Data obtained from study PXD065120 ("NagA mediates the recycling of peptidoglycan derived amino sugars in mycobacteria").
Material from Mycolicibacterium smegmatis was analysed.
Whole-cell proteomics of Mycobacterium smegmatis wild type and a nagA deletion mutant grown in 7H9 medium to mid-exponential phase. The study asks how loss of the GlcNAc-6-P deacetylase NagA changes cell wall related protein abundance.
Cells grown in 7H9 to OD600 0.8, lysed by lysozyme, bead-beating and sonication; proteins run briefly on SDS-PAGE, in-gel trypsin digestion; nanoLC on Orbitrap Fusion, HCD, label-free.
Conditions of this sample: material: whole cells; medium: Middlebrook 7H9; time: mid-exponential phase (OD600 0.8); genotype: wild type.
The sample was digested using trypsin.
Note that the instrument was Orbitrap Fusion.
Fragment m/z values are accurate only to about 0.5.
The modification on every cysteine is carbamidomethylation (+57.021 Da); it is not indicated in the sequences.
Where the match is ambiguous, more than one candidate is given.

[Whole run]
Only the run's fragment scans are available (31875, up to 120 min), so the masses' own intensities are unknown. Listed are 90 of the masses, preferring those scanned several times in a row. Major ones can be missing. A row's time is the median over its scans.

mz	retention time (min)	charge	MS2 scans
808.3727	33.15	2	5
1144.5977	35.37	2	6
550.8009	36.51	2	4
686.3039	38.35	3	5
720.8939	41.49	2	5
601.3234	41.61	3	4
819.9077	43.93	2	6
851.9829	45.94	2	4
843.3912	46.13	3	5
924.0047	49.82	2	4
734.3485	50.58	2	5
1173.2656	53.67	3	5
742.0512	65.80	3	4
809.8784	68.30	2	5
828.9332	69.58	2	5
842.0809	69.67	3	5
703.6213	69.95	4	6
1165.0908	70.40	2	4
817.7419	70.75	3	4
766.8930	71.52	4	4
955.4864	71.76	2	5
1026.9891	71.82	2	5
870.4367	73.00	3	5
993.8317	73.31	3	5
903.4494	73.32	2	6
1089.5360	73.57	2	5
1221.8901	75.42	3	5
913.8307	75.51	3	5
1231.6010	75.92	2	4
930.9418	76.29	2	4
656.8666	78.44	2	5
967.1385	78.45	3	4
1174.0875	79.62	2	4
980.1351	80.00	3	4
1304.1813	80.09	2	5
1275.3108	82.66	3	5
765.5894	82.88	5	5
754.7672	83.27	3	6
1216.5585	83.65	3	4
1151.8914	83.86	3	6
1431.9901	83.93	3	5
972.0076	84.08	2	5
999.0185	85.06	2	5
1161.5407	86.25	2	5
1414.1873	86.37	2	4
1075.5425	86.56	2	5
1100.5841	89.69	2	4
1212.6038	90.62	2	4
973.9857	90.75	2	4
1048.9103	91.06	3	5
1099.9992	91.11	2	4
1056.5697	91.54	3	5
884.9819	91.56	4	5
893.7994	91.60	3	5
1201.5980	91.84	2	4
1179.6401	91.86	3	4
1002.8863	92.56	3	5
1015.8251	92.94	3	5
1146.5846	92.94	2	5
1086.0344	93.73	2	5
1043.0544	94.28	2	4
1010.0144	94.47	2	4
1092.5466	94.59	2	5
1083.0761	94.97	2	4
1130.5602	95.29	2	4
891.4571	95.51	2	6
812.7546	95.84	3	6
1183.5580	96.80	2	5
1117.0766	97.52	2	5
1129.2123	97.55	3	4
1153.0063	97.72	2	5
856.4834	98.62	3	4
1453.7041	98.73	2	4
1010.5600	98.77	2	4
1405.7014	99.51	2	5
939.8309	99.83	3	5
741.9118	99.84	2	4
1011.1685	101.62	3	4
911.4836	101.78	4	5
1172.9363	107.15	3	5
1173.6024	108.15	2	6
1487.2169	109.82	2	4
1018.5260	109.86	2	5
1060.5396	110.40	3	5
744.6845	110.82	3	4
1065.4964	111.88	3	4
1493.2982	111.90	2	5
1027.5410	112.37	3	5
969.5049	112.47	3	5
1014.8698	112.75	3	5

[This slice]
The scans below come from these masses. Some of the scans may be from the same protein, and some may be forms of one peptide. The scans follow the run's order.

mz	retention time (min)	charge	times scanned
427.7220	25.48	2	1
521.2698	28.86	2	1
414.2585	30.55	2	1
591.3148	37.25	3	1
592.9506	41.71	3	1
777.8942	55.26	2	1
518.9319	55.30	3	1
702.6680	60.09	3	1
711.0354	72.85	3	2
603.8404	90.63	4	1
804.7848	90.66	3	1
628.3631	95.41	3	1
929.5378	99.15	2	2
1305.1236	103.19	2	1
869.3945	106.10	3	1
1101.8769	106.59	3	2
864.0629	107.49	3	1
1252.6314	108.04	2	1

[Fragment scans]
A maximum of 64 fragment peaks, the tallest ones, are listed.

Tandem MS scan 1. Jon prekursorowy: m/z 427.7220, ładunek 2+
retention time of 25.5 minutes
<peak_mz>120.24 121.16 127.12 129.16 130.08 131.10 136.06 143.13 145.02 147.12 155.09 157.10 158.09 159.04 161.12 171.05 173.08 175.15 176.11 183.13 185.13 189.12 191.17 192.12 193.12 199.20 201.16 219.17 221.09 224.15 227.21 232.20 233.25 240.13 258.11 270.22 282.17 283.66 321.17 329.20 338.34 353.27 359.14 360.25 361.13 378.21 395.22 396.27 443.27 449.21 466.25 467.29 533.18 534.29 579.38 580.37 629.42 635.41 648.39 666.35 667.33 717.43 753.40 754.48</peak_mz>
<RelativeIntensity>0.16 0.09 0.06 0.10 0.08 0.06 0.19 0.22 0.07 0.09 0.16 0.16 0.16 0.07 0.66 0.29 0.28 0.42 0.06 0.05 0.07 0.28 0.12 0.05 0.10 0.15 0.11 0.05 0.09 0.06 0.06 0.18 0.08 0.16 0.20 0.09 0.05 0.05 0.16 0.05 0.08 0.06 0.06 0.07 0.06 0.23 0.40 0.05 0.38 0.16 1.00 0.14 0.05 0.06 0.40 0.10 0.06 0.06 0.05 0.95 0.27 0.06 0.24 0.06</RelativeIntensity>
Proposed peptides:
1. TSSLAGYR | 99%
Matched peaks: 136.06 [imm. Y], 157.10 [y1-18], 158.09 [y1-17], 161.12 [a2], 171.05 [b2-18], 175.15 [y1], 189.12 [b2], 258.11 [b3-18], 321.17 [y2-17], 338.34 [y2], 378.21 [y3-17], 395.22 [y3], 396.27 [y3 iso1], 449.21 [y4-17], 466.25 [y4], 467.29 [y4 iso1], 579.38 [y5], 580.37 [y5 iso1], 648.39 [y6-18], 666.35 [y6], 667.33 [y6 iso1], 753.40 [y7], 754.48 [y7 iso1]

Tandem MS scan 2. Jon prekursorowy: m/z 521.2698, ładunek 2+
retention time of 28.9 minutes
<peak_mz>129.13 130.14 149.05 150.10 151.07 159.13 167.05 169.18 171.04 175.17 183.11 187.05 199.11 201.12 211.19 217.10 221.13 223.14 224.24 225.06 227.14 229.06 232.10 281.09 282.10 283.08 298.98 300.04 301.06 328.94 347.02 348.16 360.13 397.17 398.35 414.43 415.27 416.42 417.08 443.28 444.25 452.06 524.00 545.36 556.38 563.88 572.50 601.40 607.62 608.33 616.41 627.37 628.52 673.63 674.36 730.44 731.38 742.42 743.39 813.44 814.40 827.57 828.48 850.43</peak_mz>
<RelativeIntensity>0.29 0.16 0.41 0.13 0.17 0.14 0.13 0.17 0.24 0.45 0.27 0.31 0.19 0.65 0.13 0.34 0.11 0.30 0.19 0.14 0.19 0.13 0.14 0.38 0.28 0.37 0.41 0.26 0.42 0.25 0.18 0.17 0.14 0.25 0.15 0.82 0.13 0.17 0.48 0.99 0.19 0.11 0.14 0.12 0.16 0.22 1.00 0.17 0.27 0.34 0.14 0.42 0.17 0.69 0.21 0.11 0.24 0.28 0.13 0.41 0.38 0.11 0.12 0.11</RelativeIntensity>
Proposed peptides:
1. EVADAIPNGR | 99%
Matched peaks: 175.17 [y1], 201.12 [a2], 211.19 [b2-18], 229.06 [b2], 232.10 [y2], 397.17 [b4-18], 443.28 [y4], 444.25 [y4 iso1], 556.38 [y5], 627.37 [y6], 628.52 [y6 iso1], 742.42 [y7], 743.39 [y7 iso1], 813.44 [y8], 850.43 [b9-17]

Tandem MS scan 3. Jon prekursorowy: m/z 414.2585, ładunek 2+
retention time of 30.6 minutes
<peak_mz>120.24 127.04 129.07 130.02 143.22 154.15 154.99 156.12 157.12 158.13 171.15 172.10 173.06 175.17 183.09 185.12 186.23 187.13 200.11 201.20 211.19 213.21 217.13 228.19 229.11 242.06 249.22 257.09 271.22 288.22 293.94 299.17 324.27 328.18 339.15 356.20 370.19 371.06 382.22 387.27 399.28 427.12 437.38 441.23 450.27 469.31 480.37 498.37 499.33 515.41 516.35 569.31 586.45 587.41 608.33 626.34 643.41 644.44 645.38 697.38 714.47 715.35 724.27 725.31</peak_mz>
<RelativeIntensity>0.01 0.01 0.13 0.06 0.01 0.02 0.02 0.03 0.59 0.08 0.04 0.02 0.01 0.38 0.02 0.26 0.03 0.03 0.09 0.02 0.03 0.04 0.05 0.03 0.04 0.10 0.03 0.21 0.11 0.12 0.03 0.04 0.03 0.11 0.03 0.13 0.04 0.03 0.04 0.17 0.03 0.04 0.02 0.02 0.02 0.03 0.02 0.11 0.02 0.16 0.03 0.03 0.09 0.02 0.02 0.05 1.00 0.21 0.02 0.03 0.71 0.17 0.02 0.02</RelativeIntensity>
Proposed peptides:
1. LAGAQVLR | 99%
Matched peaks: 157.12 [a2], 175.17 [y1], 185.12 [b2], 242.06 [b3], 271.22 [y2-17], 288.22 [y2], 370.19 [y3-17], 387.27 [y3], 441.23 [b5], 498.37 [y4-17], 499.33 [y4-17 iso1], 515.41 [y4], 516.35 [y4 iso1], 586.45 [y5], 587.41 [y5 iso1], 626.34 [y6-17], 643.41 [y6], 644.44 [y6 iso1], 697.38 [y7-17], 714.47 [y7], 715.35 [y7 iso1]

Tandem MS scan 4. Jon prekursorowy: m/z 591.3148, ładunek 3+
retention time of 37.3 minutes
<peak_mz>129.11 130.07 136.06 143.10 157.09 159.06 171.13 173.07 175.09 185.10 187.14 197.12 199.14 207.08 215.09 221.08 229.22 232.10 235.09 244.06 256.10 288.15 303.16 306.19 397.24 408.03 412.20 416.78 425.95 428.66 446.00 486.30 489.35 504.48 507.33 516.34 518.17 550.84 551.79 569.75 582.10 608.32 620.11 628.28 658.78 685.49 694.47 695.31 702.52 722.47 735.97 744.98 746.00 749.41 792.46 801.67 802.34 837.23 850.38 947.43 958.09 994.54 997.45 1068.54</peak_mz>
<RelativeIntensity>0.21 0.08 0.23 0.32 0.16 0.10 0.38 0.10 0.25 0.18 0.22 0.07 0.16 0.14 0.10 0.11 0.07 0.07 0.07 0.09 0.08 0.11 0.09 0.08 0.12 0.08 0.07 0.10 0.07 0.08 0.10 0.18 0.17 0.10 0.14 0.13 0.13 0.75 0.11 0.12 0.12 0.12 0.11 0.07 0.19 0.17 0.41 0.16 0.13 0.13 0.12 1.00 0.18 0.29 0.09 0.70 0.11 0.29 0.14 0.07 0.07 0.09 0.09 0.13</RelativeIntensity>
Proposed peptides:
1. VALTATDERIQQAAER | 99%
Matched peaks: 143.10 [a2], 157.09 [y1-18], 171.13 [b2], 175.09 [y1], 256.10 [a3], 486.30 [y8^2], 550.84 [y9^2], 608.32 [y10^2], 658.78 [y11^2], 685.49 [y6-17 or y12-18^2], 694.47 [y12^2], 702.52 [y6], 744.98 [y13^2], 801.67 [y14^2], 837.23 [y15^2]

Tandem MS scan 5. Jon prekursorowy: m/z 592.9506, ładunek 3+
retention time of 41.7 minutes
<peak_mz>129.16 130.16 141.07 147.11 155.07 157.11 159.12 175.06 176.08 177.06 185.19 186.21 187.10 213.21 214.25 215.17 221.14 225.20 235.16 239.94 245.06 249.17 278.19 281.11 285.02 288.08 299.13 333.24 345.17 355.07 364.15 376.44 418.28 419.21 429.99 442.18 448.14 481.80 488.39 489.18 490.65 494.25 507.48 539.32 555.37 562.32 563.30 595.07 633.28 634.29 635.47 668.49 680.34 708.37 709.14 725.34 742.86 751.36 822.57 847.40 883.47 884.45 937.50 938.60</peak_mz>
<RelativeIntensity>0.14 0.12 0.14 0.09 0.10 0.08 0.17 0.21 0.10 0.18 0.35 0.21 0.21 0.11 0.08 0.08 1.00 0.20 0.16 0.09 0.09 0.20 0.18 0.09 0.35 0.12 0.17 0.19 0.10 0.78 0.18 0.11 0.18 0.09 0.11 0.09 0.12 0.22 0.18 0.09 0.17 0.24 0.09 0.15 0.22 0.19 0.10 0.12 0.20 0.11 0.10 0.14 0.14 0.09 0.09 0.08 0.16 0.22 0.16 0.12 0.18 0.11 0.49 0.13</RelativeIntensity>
Proposed peptides:
1. APHSPM(ox)AGTGWLHGWR | 90%
Matched peaks: 141.07 [a2], 157.11 [y1-18], 159.12 [imm. W], 175.06 [y1], 278.19 [a3 or y4^2], 355.07 [b7^2], 418.28 [y3], 555.37 [y4 or b11^2], 668.49 [y5], 680.34 [b13^2 or a7], 708.37 [b7], 709.14 [b14^2]

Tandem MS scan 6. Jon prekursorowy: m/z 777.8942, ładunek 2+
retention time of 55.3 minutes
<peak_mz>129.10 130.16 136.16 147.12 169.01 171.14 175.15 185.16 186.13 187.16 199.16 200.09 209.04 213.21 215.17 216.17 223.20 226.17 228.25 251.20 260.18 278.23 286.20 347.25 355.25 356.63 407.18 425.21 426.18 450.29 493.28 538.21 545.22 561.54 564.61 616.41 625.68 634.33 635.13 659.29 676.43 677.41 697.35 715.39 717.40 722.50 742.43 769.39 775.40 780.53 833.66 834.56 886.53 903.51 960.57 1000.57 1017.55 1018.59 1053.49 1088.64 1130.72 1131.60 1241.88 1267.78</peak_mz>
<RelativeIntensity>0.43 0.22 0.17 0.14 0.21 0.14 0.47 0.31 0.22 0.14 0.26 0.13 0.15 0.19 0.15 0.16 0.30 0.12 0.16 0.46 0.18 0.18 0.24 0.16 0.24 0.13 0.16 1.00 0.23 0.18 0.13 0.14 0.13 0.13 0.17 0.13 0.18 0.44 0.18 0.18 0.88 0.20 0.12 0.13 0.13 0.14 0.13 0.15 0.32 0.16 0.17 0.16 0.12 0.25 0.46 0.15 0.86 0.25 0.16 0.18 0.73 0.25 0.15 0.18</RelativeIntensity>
Proposed peptides:
1. TWHLNQVPEFQR | 99%
Matched peaks: 175.15 [y1], 260.18 [a2], 286.20 [y2-17], 407.18 [b3-18], 425.21 [b3], 426.18 [b3 iso1], 450.29 [y3], 538.21 [b4], 634.33 [b5-18 or y10^2], 676.43 [y5], 677.41 [y5 iso1], 775.40 [y6], 780.53 [b6], 903.51 [y7], 1017.55 [y8], 1018.59 [y8 iso1], 1088.64 [b9-17], 1130.72 [y9], 1131.60 [y9 iso1], 1267.78 [y10]

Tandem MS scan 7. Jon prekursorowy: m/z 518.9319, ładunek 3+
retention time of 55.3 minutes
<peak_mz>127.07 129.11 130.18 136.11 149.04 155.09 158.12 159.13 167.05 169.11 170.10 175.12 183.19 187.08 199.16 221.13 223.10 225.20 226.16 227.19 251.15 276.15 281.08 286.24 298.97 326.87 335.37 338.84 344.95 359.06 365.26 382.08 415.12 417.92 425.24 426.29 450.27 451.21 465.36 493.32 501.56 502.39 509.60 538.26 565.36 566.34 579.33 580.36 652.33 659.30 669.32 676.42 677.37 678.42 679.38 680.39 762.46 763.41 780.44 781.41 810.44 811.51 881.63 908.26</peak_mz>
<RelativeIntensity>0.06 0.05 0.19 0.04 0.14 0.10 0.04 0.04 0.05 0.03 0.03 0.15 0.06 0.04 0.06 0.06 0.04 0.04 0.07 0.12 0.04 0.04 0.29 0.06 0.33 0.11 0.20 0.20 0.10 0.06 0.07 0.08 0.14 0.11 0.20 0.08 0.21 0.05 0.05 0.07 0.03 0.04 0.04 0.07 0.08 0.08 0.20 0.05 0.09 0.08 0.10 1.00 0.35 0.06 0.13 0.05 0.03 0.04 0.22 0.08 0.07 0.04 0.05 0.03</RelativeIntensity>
Same neutral mass as scan 6, in a different charge state and at about the same time. The peaks in common include scan 6's b3, b4, b6, y1, y3 and y5.
Proposed peptides:
1. TWHLNQVPEFQR | 99%
Matched peaks: 158.12 [y1-17], 175.12 [y1], 326.87 [b5^2], 338.84 [y5^2], 425.24 [b3], 426.29 [b3 iso1], 450.27 [y3], 451.21 [y3 iso1], 538.26 [b4], 579.33 [y4], 580.36 [y4 iso1], 652.33 [b5], 659.30 [y5-17], 676.42 [y5], 677.37 [y5 iso1], 763.41 [b6-17], 780.44 [b6], 781.41 [b6 iso1]

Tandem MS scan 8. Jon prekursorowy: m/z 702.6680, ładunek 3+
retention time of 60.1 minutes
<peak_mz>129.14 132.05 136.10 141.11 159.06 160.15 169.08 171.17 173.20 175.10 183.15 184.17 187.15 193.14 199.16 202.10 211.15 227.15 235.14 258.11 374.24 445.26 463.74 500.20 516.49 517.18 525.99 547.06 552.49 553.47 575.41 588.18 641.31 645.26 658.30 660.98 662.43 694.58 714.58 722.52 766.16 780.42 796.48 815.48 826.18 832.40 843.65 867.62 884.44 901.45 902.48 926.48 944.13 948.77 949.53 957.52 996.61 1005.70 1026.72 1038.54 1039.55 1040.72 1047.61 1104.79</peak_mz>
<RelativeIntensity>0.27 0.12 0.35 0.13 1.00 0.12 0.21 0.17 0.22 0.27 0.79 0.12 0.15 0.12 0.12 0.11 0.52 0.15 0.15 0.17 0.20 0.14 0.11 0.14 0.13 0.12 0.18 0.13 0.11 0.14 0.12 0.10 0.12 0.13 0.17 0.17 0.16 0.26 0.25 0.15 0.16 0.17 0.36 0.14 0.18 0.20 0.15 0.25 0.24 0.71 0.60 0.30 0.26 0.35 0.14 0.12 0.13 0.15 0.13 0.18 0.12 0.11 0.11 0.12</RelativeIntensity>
Proposed peptides:
1. PLYAAYGSNMHPEQMLQR | 99%
Matched peaks: 136.10 [imm. Y], 175.10 [y1], 183.15 [a2], 193.14 [b2-18], 211.15 [b2], 374.24 [b3], 445.26 [b4], 658.30 [y5-17], 714.58 [y12^2], 780.42 [b14^2], 884.44 [y7-17], 901.45 [y7], 948.77 [y16^2], 957.52 [b17-18^2], 1038.54 [y8], 1039.55 [y8 iso1]

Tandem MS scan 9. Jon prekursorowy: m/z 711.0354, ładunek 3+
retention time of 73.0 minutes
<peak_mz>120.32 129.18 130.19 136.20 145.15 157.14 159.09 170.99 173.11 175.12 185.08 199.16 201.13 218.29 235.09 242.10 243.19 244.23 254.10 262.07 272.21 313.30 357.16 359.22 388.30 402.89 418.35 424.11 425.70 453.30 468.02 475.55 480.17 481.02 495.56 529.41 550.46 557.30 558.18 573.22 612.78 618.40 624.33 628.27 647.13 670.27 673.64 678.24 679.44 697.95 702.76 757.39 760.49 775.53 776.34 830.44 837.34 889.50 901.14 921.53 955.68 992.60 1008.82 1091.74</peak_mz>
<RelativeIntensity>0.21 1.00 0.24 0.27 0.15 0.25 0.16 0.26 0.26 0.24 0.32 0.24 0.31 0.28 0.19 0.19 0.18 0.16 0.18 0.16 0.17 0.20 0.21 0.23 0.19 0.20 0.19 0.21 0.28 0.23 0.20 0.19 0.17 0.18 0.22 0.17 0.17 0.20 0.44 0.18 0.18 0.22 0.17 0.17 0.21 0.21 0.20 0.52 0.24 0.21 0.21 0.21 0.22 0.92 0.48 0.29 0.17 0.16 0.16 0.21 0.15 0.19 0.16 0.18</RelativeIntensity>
Proposed peptides:
1. KAELDLSQSGVDLPPTFDAK | 90%
Matched peaks: 120.32 [imm. F], 129.18 [y1-18], 201.13 [y2-17], 218.29 [y2], 480.17 [y4], 557.30 [b5], 678.24 [y6], 679.44 [y6 iso1], 757.39 [b7 or y7-18], 775.53 [y7], 776.34 [y7 iso1]

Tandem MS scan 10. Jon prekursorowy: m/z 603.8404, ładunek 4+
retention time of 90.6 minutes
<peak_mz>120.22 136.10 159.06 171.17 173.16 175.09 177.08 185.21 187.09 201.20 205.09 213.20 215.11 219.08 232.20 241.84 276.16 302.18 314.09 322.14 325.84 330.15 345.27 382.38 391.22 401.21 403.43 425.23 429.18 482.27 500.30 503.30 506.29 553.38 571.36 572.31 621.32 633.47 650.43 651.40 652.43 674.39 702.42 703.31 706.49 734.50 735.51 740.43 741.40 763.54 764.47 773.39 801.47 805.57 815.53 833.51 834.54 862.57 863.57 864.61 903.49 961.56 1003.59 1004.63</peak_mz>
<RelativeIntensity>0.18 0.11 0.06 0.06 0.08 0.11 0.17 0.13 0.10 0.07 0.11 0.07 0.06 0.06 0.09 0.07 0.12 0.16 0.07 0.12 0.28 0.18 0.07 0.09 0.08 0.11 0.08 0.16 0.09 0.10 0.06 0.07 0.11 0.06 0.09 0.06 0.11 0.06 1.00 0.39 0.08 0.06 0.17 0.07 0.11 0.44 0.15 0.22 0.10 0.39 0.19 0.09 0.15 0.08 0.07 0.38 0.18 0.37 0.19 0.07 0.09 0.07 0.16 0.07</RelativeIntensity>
Proposed peptides:
1. SISHPVLVIGFADDVVLPAHLGR | 99%
Matched peaks: 120.22 [imm. F], 173.16 [a2 or y3^2], 175.09 [y1], 201.20 [b2], 213.20 [b4^2], 215.11 [y2-17], 232.20 [y2], 241.84 [y4^2], 325.84 [y6^2], 345.27 [y3], 382.38 [y7^2], 425.23 [b4], 482.27 [y4], 553.38 [y5], 621.32 [b6], 633.47 [y6-17], 650.43 [y6], 651.40 [y6 iso1], 706.49 [a7], 734.50 [b7], 735.51 [b7 iso1], 763.54 [y7], 764.47 [y7 iso1], 805.57 [a8], 815.53 [b8-18], 833.51 [b8], 834.54 [b8 iso1], 862.57 [y8], 863.57 [y8 iso1], 961.56 [y9], 1003.59 [b10], 1004.63 [b10 iso1]

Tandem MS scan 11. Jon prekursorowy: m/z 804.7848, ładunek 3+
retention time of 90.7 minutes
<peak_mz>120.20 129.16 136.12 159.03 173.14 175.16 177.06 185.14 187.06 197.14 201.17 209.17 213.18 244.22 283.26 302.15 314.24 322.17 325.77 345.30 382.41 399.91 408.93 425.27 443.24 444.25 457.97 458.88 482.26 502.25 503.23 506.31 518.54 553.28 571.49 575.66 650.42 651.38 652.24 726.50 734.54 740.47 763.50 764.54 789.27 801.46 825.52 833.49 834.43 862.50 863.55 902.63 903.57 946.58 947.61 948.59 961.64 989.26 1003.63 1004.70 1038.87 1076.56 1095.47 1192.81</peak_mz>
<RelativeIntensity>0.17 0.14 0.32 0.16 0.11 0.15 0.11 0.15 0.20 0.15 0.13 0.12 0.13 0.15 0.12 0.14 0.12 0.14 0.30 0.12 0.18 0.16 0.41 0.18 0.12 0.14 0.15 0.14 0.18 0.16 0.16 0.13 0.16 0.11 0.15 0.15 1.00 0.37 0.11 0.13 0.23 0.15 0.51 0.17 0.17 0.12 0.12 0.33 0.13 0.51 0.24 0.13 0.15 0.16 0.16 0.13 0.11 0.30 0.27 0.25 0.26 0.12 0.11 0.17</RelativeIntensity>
The same neutral mass as scan 10, in a different charge state and at about the same time. Recurring here: scan 10's y4, y5, y6, y6^2, y7, y7^2, y8 and y9.
Proposed peptides:
1. SISHPVLVIGFADDVVLPAHLGR | 99%
Matched peaks: 120.20 [imm. F], 173.14 [a2 or y3^2], 175.16 [y1], 201.17 [b2], 213.18 [b4^2], 325.77 [y6^2], 345.30 [y3], 382.41 [y7^2], 425.27 [b4], 482.26 [y4], 502.25 [b10^2], 553.28 [y5], 650.42 [y6], 651.38 [y6 iso1], 726.50 [b14^2], 734.54 [b7], 763.50 [y7], 764.54 [y7 iso1], 825.52 [b16^2], 833.49 [b8], 834.43 [b8 iso1], 862.50 [y8], 863.55 [y8 iso1], 946.58 [b9], 961.64 [y9], 1003.63 [b10], 1076.56 [y10]

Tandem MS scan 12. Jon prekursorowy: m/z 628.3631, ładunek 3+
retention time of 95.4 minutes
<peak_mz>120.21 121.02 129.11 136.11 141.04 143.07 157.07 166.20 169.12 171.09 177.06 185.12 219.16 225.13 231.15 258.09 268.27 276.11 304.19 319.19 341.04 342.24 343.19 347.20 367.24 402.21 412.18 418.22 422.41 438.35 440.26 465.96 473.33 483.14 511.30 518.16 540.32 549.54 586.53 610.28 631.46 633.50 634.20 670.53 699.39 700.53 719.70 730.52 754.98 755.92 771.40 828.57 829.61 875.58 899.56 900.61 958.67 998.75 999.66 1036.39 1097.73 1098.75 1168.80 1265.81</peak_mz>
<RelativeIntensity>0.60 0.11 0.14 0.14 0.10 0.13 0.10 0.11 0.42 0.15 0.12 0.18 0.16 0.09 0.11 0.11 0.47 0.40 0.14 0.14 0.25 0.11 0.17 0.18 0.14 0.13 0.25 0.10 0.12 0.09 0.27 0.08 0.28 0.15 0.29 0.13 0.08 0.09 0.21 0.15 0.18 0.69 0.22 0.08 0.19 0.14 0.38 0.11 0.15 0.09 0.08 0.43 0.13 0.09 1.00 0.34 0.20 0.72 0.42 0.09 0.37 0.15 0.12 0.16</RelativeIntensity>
Proposed peptides:
1. AGFVAGDPAVVAELLAVRK | 99%
Matched peaks: 120.21 [imm. F], 129.11 [b2], 258.09 [b3-18], 276.11 [b3], 347.20 [a4], 402.21 [y3], 418.22 [a5], 473.33 [y4], 549.54 [y10^2], 586.53 [y5], 633.50 [y12^2], 699.39 [y6], 719.70 [y14^2], 754.98 [y15^2], 828.57 [y7], 829.61 [y7 iso1], 899.56 [y8], 900.61 [y8 iso1], 998.75 [y9], 999.66 [y9 iso1], 1097.73 [y10], 1098.75 [y10 iso1], 1168.80 [y11], 1265.81 [y12]

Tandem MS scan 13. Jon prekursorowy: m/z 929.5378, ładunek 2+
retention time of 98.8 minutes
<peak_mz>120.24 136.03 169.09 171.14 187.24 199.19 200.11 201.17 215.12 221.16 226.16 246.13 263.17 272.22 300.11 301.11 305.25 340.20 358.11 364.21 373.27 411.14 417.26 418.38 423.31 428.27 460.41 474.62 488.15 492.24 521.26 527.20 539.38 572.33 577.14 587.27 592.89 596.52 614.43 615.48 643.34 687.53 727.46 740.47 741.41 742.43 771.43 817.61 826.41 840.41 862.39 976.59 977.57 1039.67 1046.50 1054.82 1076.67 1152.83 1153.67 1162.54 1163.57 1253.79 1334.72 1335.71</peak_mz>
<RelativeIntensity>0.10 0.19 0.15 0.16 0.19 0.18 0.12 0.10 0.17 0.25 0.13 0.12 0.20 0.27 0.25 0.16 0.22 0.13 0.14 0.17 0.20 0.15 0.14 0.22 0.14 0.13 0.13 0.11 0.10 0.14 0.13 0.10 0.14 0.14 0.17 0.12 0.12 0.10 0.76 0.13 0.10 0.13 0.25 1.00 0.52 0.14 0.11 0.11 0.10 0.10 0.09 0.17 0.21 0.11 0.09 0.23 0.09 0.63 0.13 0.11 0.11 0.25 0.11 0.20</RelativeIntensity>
Proposed peptides:
1. YGITGLTPQTVLPVIGTK | 99%
Matched peaks: 221.16 [b2], 305.25 [y3], 417.26 [b4-18], 418.38 [y4], 492.24 [b5], 577.14 [y11^2], 614.43 [y6], 615.48 [y6 iso1], 727.46 [y7], 1152.83 [y11], 1153.67 [y11 iso1], 1253.79 [y12]

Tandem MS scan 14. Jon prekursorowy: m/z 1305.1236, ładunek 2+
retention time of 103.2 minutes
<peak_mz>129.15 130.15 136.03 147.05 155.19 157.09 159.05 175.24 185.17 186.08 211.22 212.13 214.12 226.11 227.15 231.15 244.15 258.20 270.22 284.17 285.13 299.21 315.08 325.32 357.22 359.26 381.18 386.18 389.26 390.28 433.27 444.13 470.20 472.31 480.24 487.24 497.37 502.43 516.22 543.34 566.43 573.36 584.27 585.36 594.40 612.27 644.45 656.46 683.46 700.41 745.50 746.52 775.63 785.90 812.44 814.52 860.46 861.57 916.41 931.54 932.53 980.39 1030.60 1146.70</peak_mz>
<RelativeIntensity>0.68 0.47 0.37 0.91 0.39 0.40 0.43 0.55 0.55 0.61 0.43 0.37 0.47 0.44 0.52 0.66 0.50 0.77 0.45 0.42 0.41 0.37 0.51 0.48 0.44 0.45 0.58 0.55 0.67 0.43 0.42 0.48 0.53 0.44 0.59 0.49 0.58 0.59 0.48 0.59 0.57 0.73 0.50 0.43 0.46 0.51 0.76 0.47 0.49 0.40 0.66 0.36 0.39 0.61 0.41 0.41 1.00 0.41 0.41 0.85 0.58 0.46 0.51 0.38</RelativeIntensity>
Proposed peptides:
1. GVGATENAEGFGTEQMVADTAALIEK | 99%
Matched peaks: 129.15 [a2 or y1-18], 147.05 [y1], 157.09 [b2], 186.08 [a3], 214.12 [b3], 386.18 [b5], 389.26 [y3], 502.43 [y4], 573.36 [y5], 612.27 [b7-17], 644.45 [y6], 700.41 [b8], 745.50 [y7], 746.52 [y7 iso1], 860.46 [y8], 861.57 [y8 iso1], 931.54 [y9], 932.53 [y9 iso1], 1030.60 [y10]

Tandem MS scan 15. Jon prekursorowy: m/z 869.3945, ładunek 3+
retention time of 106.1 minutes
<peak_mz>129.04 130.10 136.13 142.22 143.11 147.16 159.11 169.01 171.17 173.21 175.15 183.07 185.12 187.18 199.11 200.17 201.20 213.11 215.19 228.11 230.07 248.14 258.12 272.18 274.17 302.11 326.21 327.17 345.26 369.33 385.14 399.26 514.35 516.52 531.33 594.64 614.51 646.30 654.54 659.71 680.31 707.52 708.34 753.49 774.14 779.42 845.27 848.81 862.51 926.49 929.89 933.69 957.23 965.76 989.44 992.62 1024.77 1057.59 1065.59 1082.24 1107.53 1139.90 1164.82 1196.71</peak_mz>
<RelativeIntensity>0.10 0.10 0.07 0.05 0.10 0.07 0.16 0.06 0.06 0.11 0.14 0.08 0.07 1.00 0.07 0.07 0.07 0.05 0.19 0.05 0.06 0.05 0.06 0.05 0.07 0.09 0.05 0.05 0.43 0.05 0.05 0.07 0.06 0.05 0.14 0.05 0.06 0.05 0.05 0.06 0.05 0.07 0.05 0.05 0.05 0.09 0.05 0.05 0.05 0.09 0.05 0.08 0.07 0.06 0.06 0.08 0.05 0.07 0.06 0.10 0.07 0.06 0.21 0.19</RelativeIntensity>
Proposed peptides:
1. TLNDDAFVRDWSEMFTM(ox)WPTK | 95%
2. TLNDDAFVRDWSEM(ox)FTMWPTK | 5%
Matched peaks (first sequence): 130.10 [y1-17], 147.16 [y1], 159.11 [imm. W], 173.21 [y3^2], 187.18 [a2], 215.19 [b2], 248.14 [y2], 345.26 [y3], 514.35 [y4-17], 531.33 [y4], 779.42 [y6], 926.49 [y7], 1057.59 [y8], 1082.24 [y17^2], 1196.71 [y19^2]

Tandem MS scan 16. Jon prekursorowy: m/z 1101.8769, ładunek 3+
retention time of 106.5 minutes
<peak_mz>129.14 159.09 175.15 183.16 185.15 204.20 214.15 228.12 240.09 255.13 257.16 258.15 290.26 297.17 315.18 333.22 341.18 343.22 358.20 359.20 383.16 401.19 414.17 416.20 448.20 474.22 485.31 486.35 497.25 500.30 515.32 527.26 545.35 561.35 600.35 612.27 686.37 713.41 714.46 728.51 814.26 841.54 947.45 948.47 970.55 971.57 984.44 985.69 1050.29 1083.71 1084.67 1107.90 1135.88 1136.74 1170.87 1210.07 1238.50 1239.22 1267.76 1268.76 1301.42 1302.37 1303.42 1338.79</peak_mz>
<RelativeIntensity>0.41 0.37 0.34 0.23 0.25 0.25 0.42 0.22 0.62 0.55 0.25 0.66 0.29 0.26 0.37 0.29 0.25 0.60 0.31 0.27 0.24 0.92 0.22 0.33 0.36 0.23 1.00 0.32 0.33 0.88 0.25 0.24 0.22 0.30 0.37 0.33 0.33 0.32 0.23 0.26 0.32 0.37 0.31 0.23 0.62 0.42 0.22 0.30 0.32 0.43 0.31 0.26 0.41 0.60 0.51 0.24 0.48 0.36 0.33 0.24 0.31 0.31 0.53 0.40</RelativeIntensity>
Against scan 14, the neutral mass is about 694.38 Da heavier. Shared peaks include scan 14's b3. Shifted by that mass: that scan's y1 to 841.54 (y8 here), y3 to 1083.71 (y10 here), y5 to 1267.76 (y12 here), y6 to 1338.79 (y13 here).
Proposed peptides:
1. GVGATENAEGFGTEQMVADTAALIEKLDAAPAR | 98%
Matched peaks: 129.14 [a2], 175.15 [y1], 214.15 [b3], 228.12 [y2-18], 257.16 [a4], 343.22 [y3], 414.17 [y4], 485.31 [y5], 486.35 [y5 iso1], 497.25 [b6-18], 515.32 [b6], 600.35 [y6], 612.27 [b7-17], 713.41 [y7], 841.54 [y8], 970.55 [y9], 971.57 [y9 iso1], 1083.71 [y10], 1084.67 [y10 iso1], 1107.90 [y21^2], 1210.07 [y23^2], 1238.50 [y24^2], 1267.76 [y12], 1268.76 [y12 iso1], 1338.79 [y13]

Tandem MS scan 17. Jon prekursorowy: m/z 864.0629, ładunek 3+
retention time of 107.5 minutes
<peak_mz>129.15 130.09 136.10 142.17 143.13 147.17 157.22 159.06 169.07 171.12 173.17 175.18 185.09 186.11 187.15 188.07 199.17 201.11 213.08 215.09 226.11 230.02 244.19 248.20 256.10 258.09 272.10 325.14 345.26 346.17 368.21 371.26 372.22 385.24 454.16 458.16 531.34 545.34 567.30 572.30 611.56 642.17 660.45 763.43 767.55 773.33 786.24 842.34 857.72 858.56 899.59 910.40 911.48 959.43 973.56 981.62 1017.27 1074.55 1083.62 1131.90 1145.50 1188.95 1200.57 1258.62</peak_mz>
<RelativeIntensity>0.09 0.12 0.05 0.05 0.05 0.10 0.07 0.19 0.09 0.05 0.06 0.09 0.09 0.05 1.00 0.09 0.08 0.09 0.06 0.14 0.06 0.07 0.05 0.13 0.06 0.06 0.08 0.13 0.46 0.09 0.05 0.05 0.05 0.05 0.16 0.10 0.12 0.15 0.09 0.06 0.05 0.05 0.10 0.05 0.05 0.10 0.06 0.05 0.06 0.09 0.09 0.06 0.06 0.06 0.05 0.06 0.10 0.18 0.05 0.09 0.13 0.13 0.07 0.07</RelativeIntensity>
Compared with scan 15, the neutral mass is about 15.99 Da lighter. Shared peaks include that scan's b2, y1, y2, y3, y3^2 and y4. Shifted by that mass, divided by the ion's charge: scan 15's y6 to 763.43, y7 to 910.40, y19^2 to 1188.95.
Proposed peptides:
1. TLNDDAFVRDWSEMFTMWPTK | 90%
Matched peaks: 129.15 [y1-18], 130.09 [y1-17], 147.17 [y1], 159.06 [imm. W], 173.17 [y3^2], 187.15 [a2], 215.09 [b2], 248.20 [y2], 345.26 [y3], 531.34 [y4], 763.43 [y6], 910.40 [y7], 1131.90 [y18^2], 1188.95 [y19^2]

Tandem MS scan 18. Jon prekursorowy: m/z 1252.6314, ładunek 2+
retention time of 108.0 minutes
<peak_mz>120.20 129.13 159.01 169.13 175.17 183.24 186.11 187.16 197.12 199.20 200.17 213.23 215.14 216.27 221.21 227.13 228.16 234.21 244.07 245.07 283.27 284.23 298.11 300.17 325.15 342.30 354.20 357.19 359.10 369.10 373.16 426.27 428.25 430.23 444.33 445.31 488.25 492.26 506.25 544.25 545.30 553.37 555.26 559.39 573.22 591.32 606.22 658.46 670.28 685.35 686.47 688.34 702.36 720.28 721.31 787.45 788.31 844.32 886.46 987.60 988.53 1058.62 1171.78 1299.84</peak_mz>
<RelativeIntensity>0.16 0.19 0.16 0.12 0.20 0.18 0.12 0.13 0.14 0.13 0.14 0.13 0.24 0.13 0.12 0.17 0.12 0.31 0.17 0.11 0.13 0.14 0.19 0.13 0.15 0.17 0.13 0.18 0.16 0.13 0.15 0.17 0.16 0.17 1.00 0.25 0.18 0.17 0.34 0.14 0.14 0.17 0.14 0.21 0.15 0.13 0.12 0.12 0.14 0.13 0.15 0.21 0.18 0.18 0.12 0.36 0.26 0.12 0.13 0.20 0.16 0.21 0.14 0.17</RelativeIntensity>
Proposed peptides:
1. LTFGGEDIGWEGALATVVEDPLSK | 99%
Matched peaks: 120.20 [imm. F], 129.13 [y1-18], 159.01 [imm. W], 187.16 [a2], 197.12 [b2-18], 215.14 [b2], 234.21 [y2], 426.27 [y4-18], 444.33 [y4], 445.31 [y4 iso1], 559.39 [y5], 688.34 [y6], 702.36 [b7-18], 720.28 [b7], 787.45 [y7], 886.46 [y8], 987.60 [y9], 1058.62 [y10], 1171.78 [y11], 1299.84 [y13]

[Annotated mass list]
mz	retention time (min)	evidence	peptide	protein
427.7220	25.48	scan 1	TSSLAGYR	Aminotransferase (A0R2I0)
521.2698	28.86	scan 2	EVADAIPNGR	Hydrolase, alpha/beta fold family protein (A0QRG4)
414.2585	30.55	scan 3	LAGAQVLR	Aminotransferase (A0R2I0)
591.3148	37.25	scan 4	VALTATDERIQQAAER	Aminotransferase (A0R2I0)
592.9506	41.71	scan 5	APHSPM(ox)AGTGWLHGWR	Gamma-glutamylcyclotransferase (A0QT68)
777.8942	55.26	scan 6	TWHLNQVPEFQR	Hydrolase, alpha/beta fold family protein (A0QRG4)
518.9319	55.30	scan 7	TWHLNQVPEFQR	Hydrolase, alpha/beta fold family protein (A0QRG4)
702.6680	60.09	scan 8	PLYAAYGSNMHPEQMLQR	Gamma-glutamylcyclotransferase (A0QT68)
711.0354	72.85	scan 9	KAELDLSQSGVDLPPTFDAK	Hydrolase, alpha/beta fold family protein (A0QRG4)
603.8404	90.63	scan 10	SISHPVLVIGFADDVVLPAHLGR	Hydrolase, alpha/beta fold family protein (A0QRG4)
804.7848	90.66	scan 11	SISHPVLVIGFADDVVLPAHLGR	Hydrolase, alpha/beta fold family protein (A0QRG4)
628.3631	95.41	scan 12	AGFVAGDPAVVAELLAVRK	Aminotransferase (A0R2I0)
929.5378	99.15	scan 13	YGITGLTPQTVLPVIGTK	Aminotransferase (A0R2I0)
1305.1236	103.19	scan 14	GVGATENAEGFGTEQMVADTAALIEK	Hydrolase, alpha/beta fold family protein (A0QRG4)
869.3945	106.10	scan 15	TLNDDAFVRDWSEMFTM(ox)WPTK (site uncertain)	Hydrolase, alpha/beta fold family protein (A0QRG4)
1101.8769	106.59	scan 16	GVGATENAEGFGTEQMVADTAALIEKLDAAPAR	Hydrolase, alpha/beta fold family protein (A0QRG4)
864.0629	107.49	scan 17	TLNDDAFVRDWSEMFTMWPTK	Hydrolase, alpha/beta fold family protein (A0QRG4)
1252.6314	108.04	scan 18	LTFGGEDIGWEGALATVVEDPLSK	Gamma-glutamylcyclotransferase (A0QT68)

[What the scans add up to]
- Scans 1, 3, 4, 12 and 13: 5 peptides of Aminotransferase (MSMEG_5121, A0R2I0). These scans cover residues 82-99, 133-140, 227-253 and 349-364 of its 367 residues.
- Scans 2, 6, 7, 9, 10, 11, 14, 15, 16 and 17: 7 peptides of Hydrolase, alpha/beta fold family protein (MSMEG_1108, A0QRG4). These scans cover residues 46-57, 69-101, 144-163, 174-194 and 217-249 of its 292 residues.
- Scans 5, 8 and 18: 3 peptides of Gamma-glutamylcyclotransferase (MSMEG_1734, A0QT68). These scans cover residues 2-59 of its 155 residues.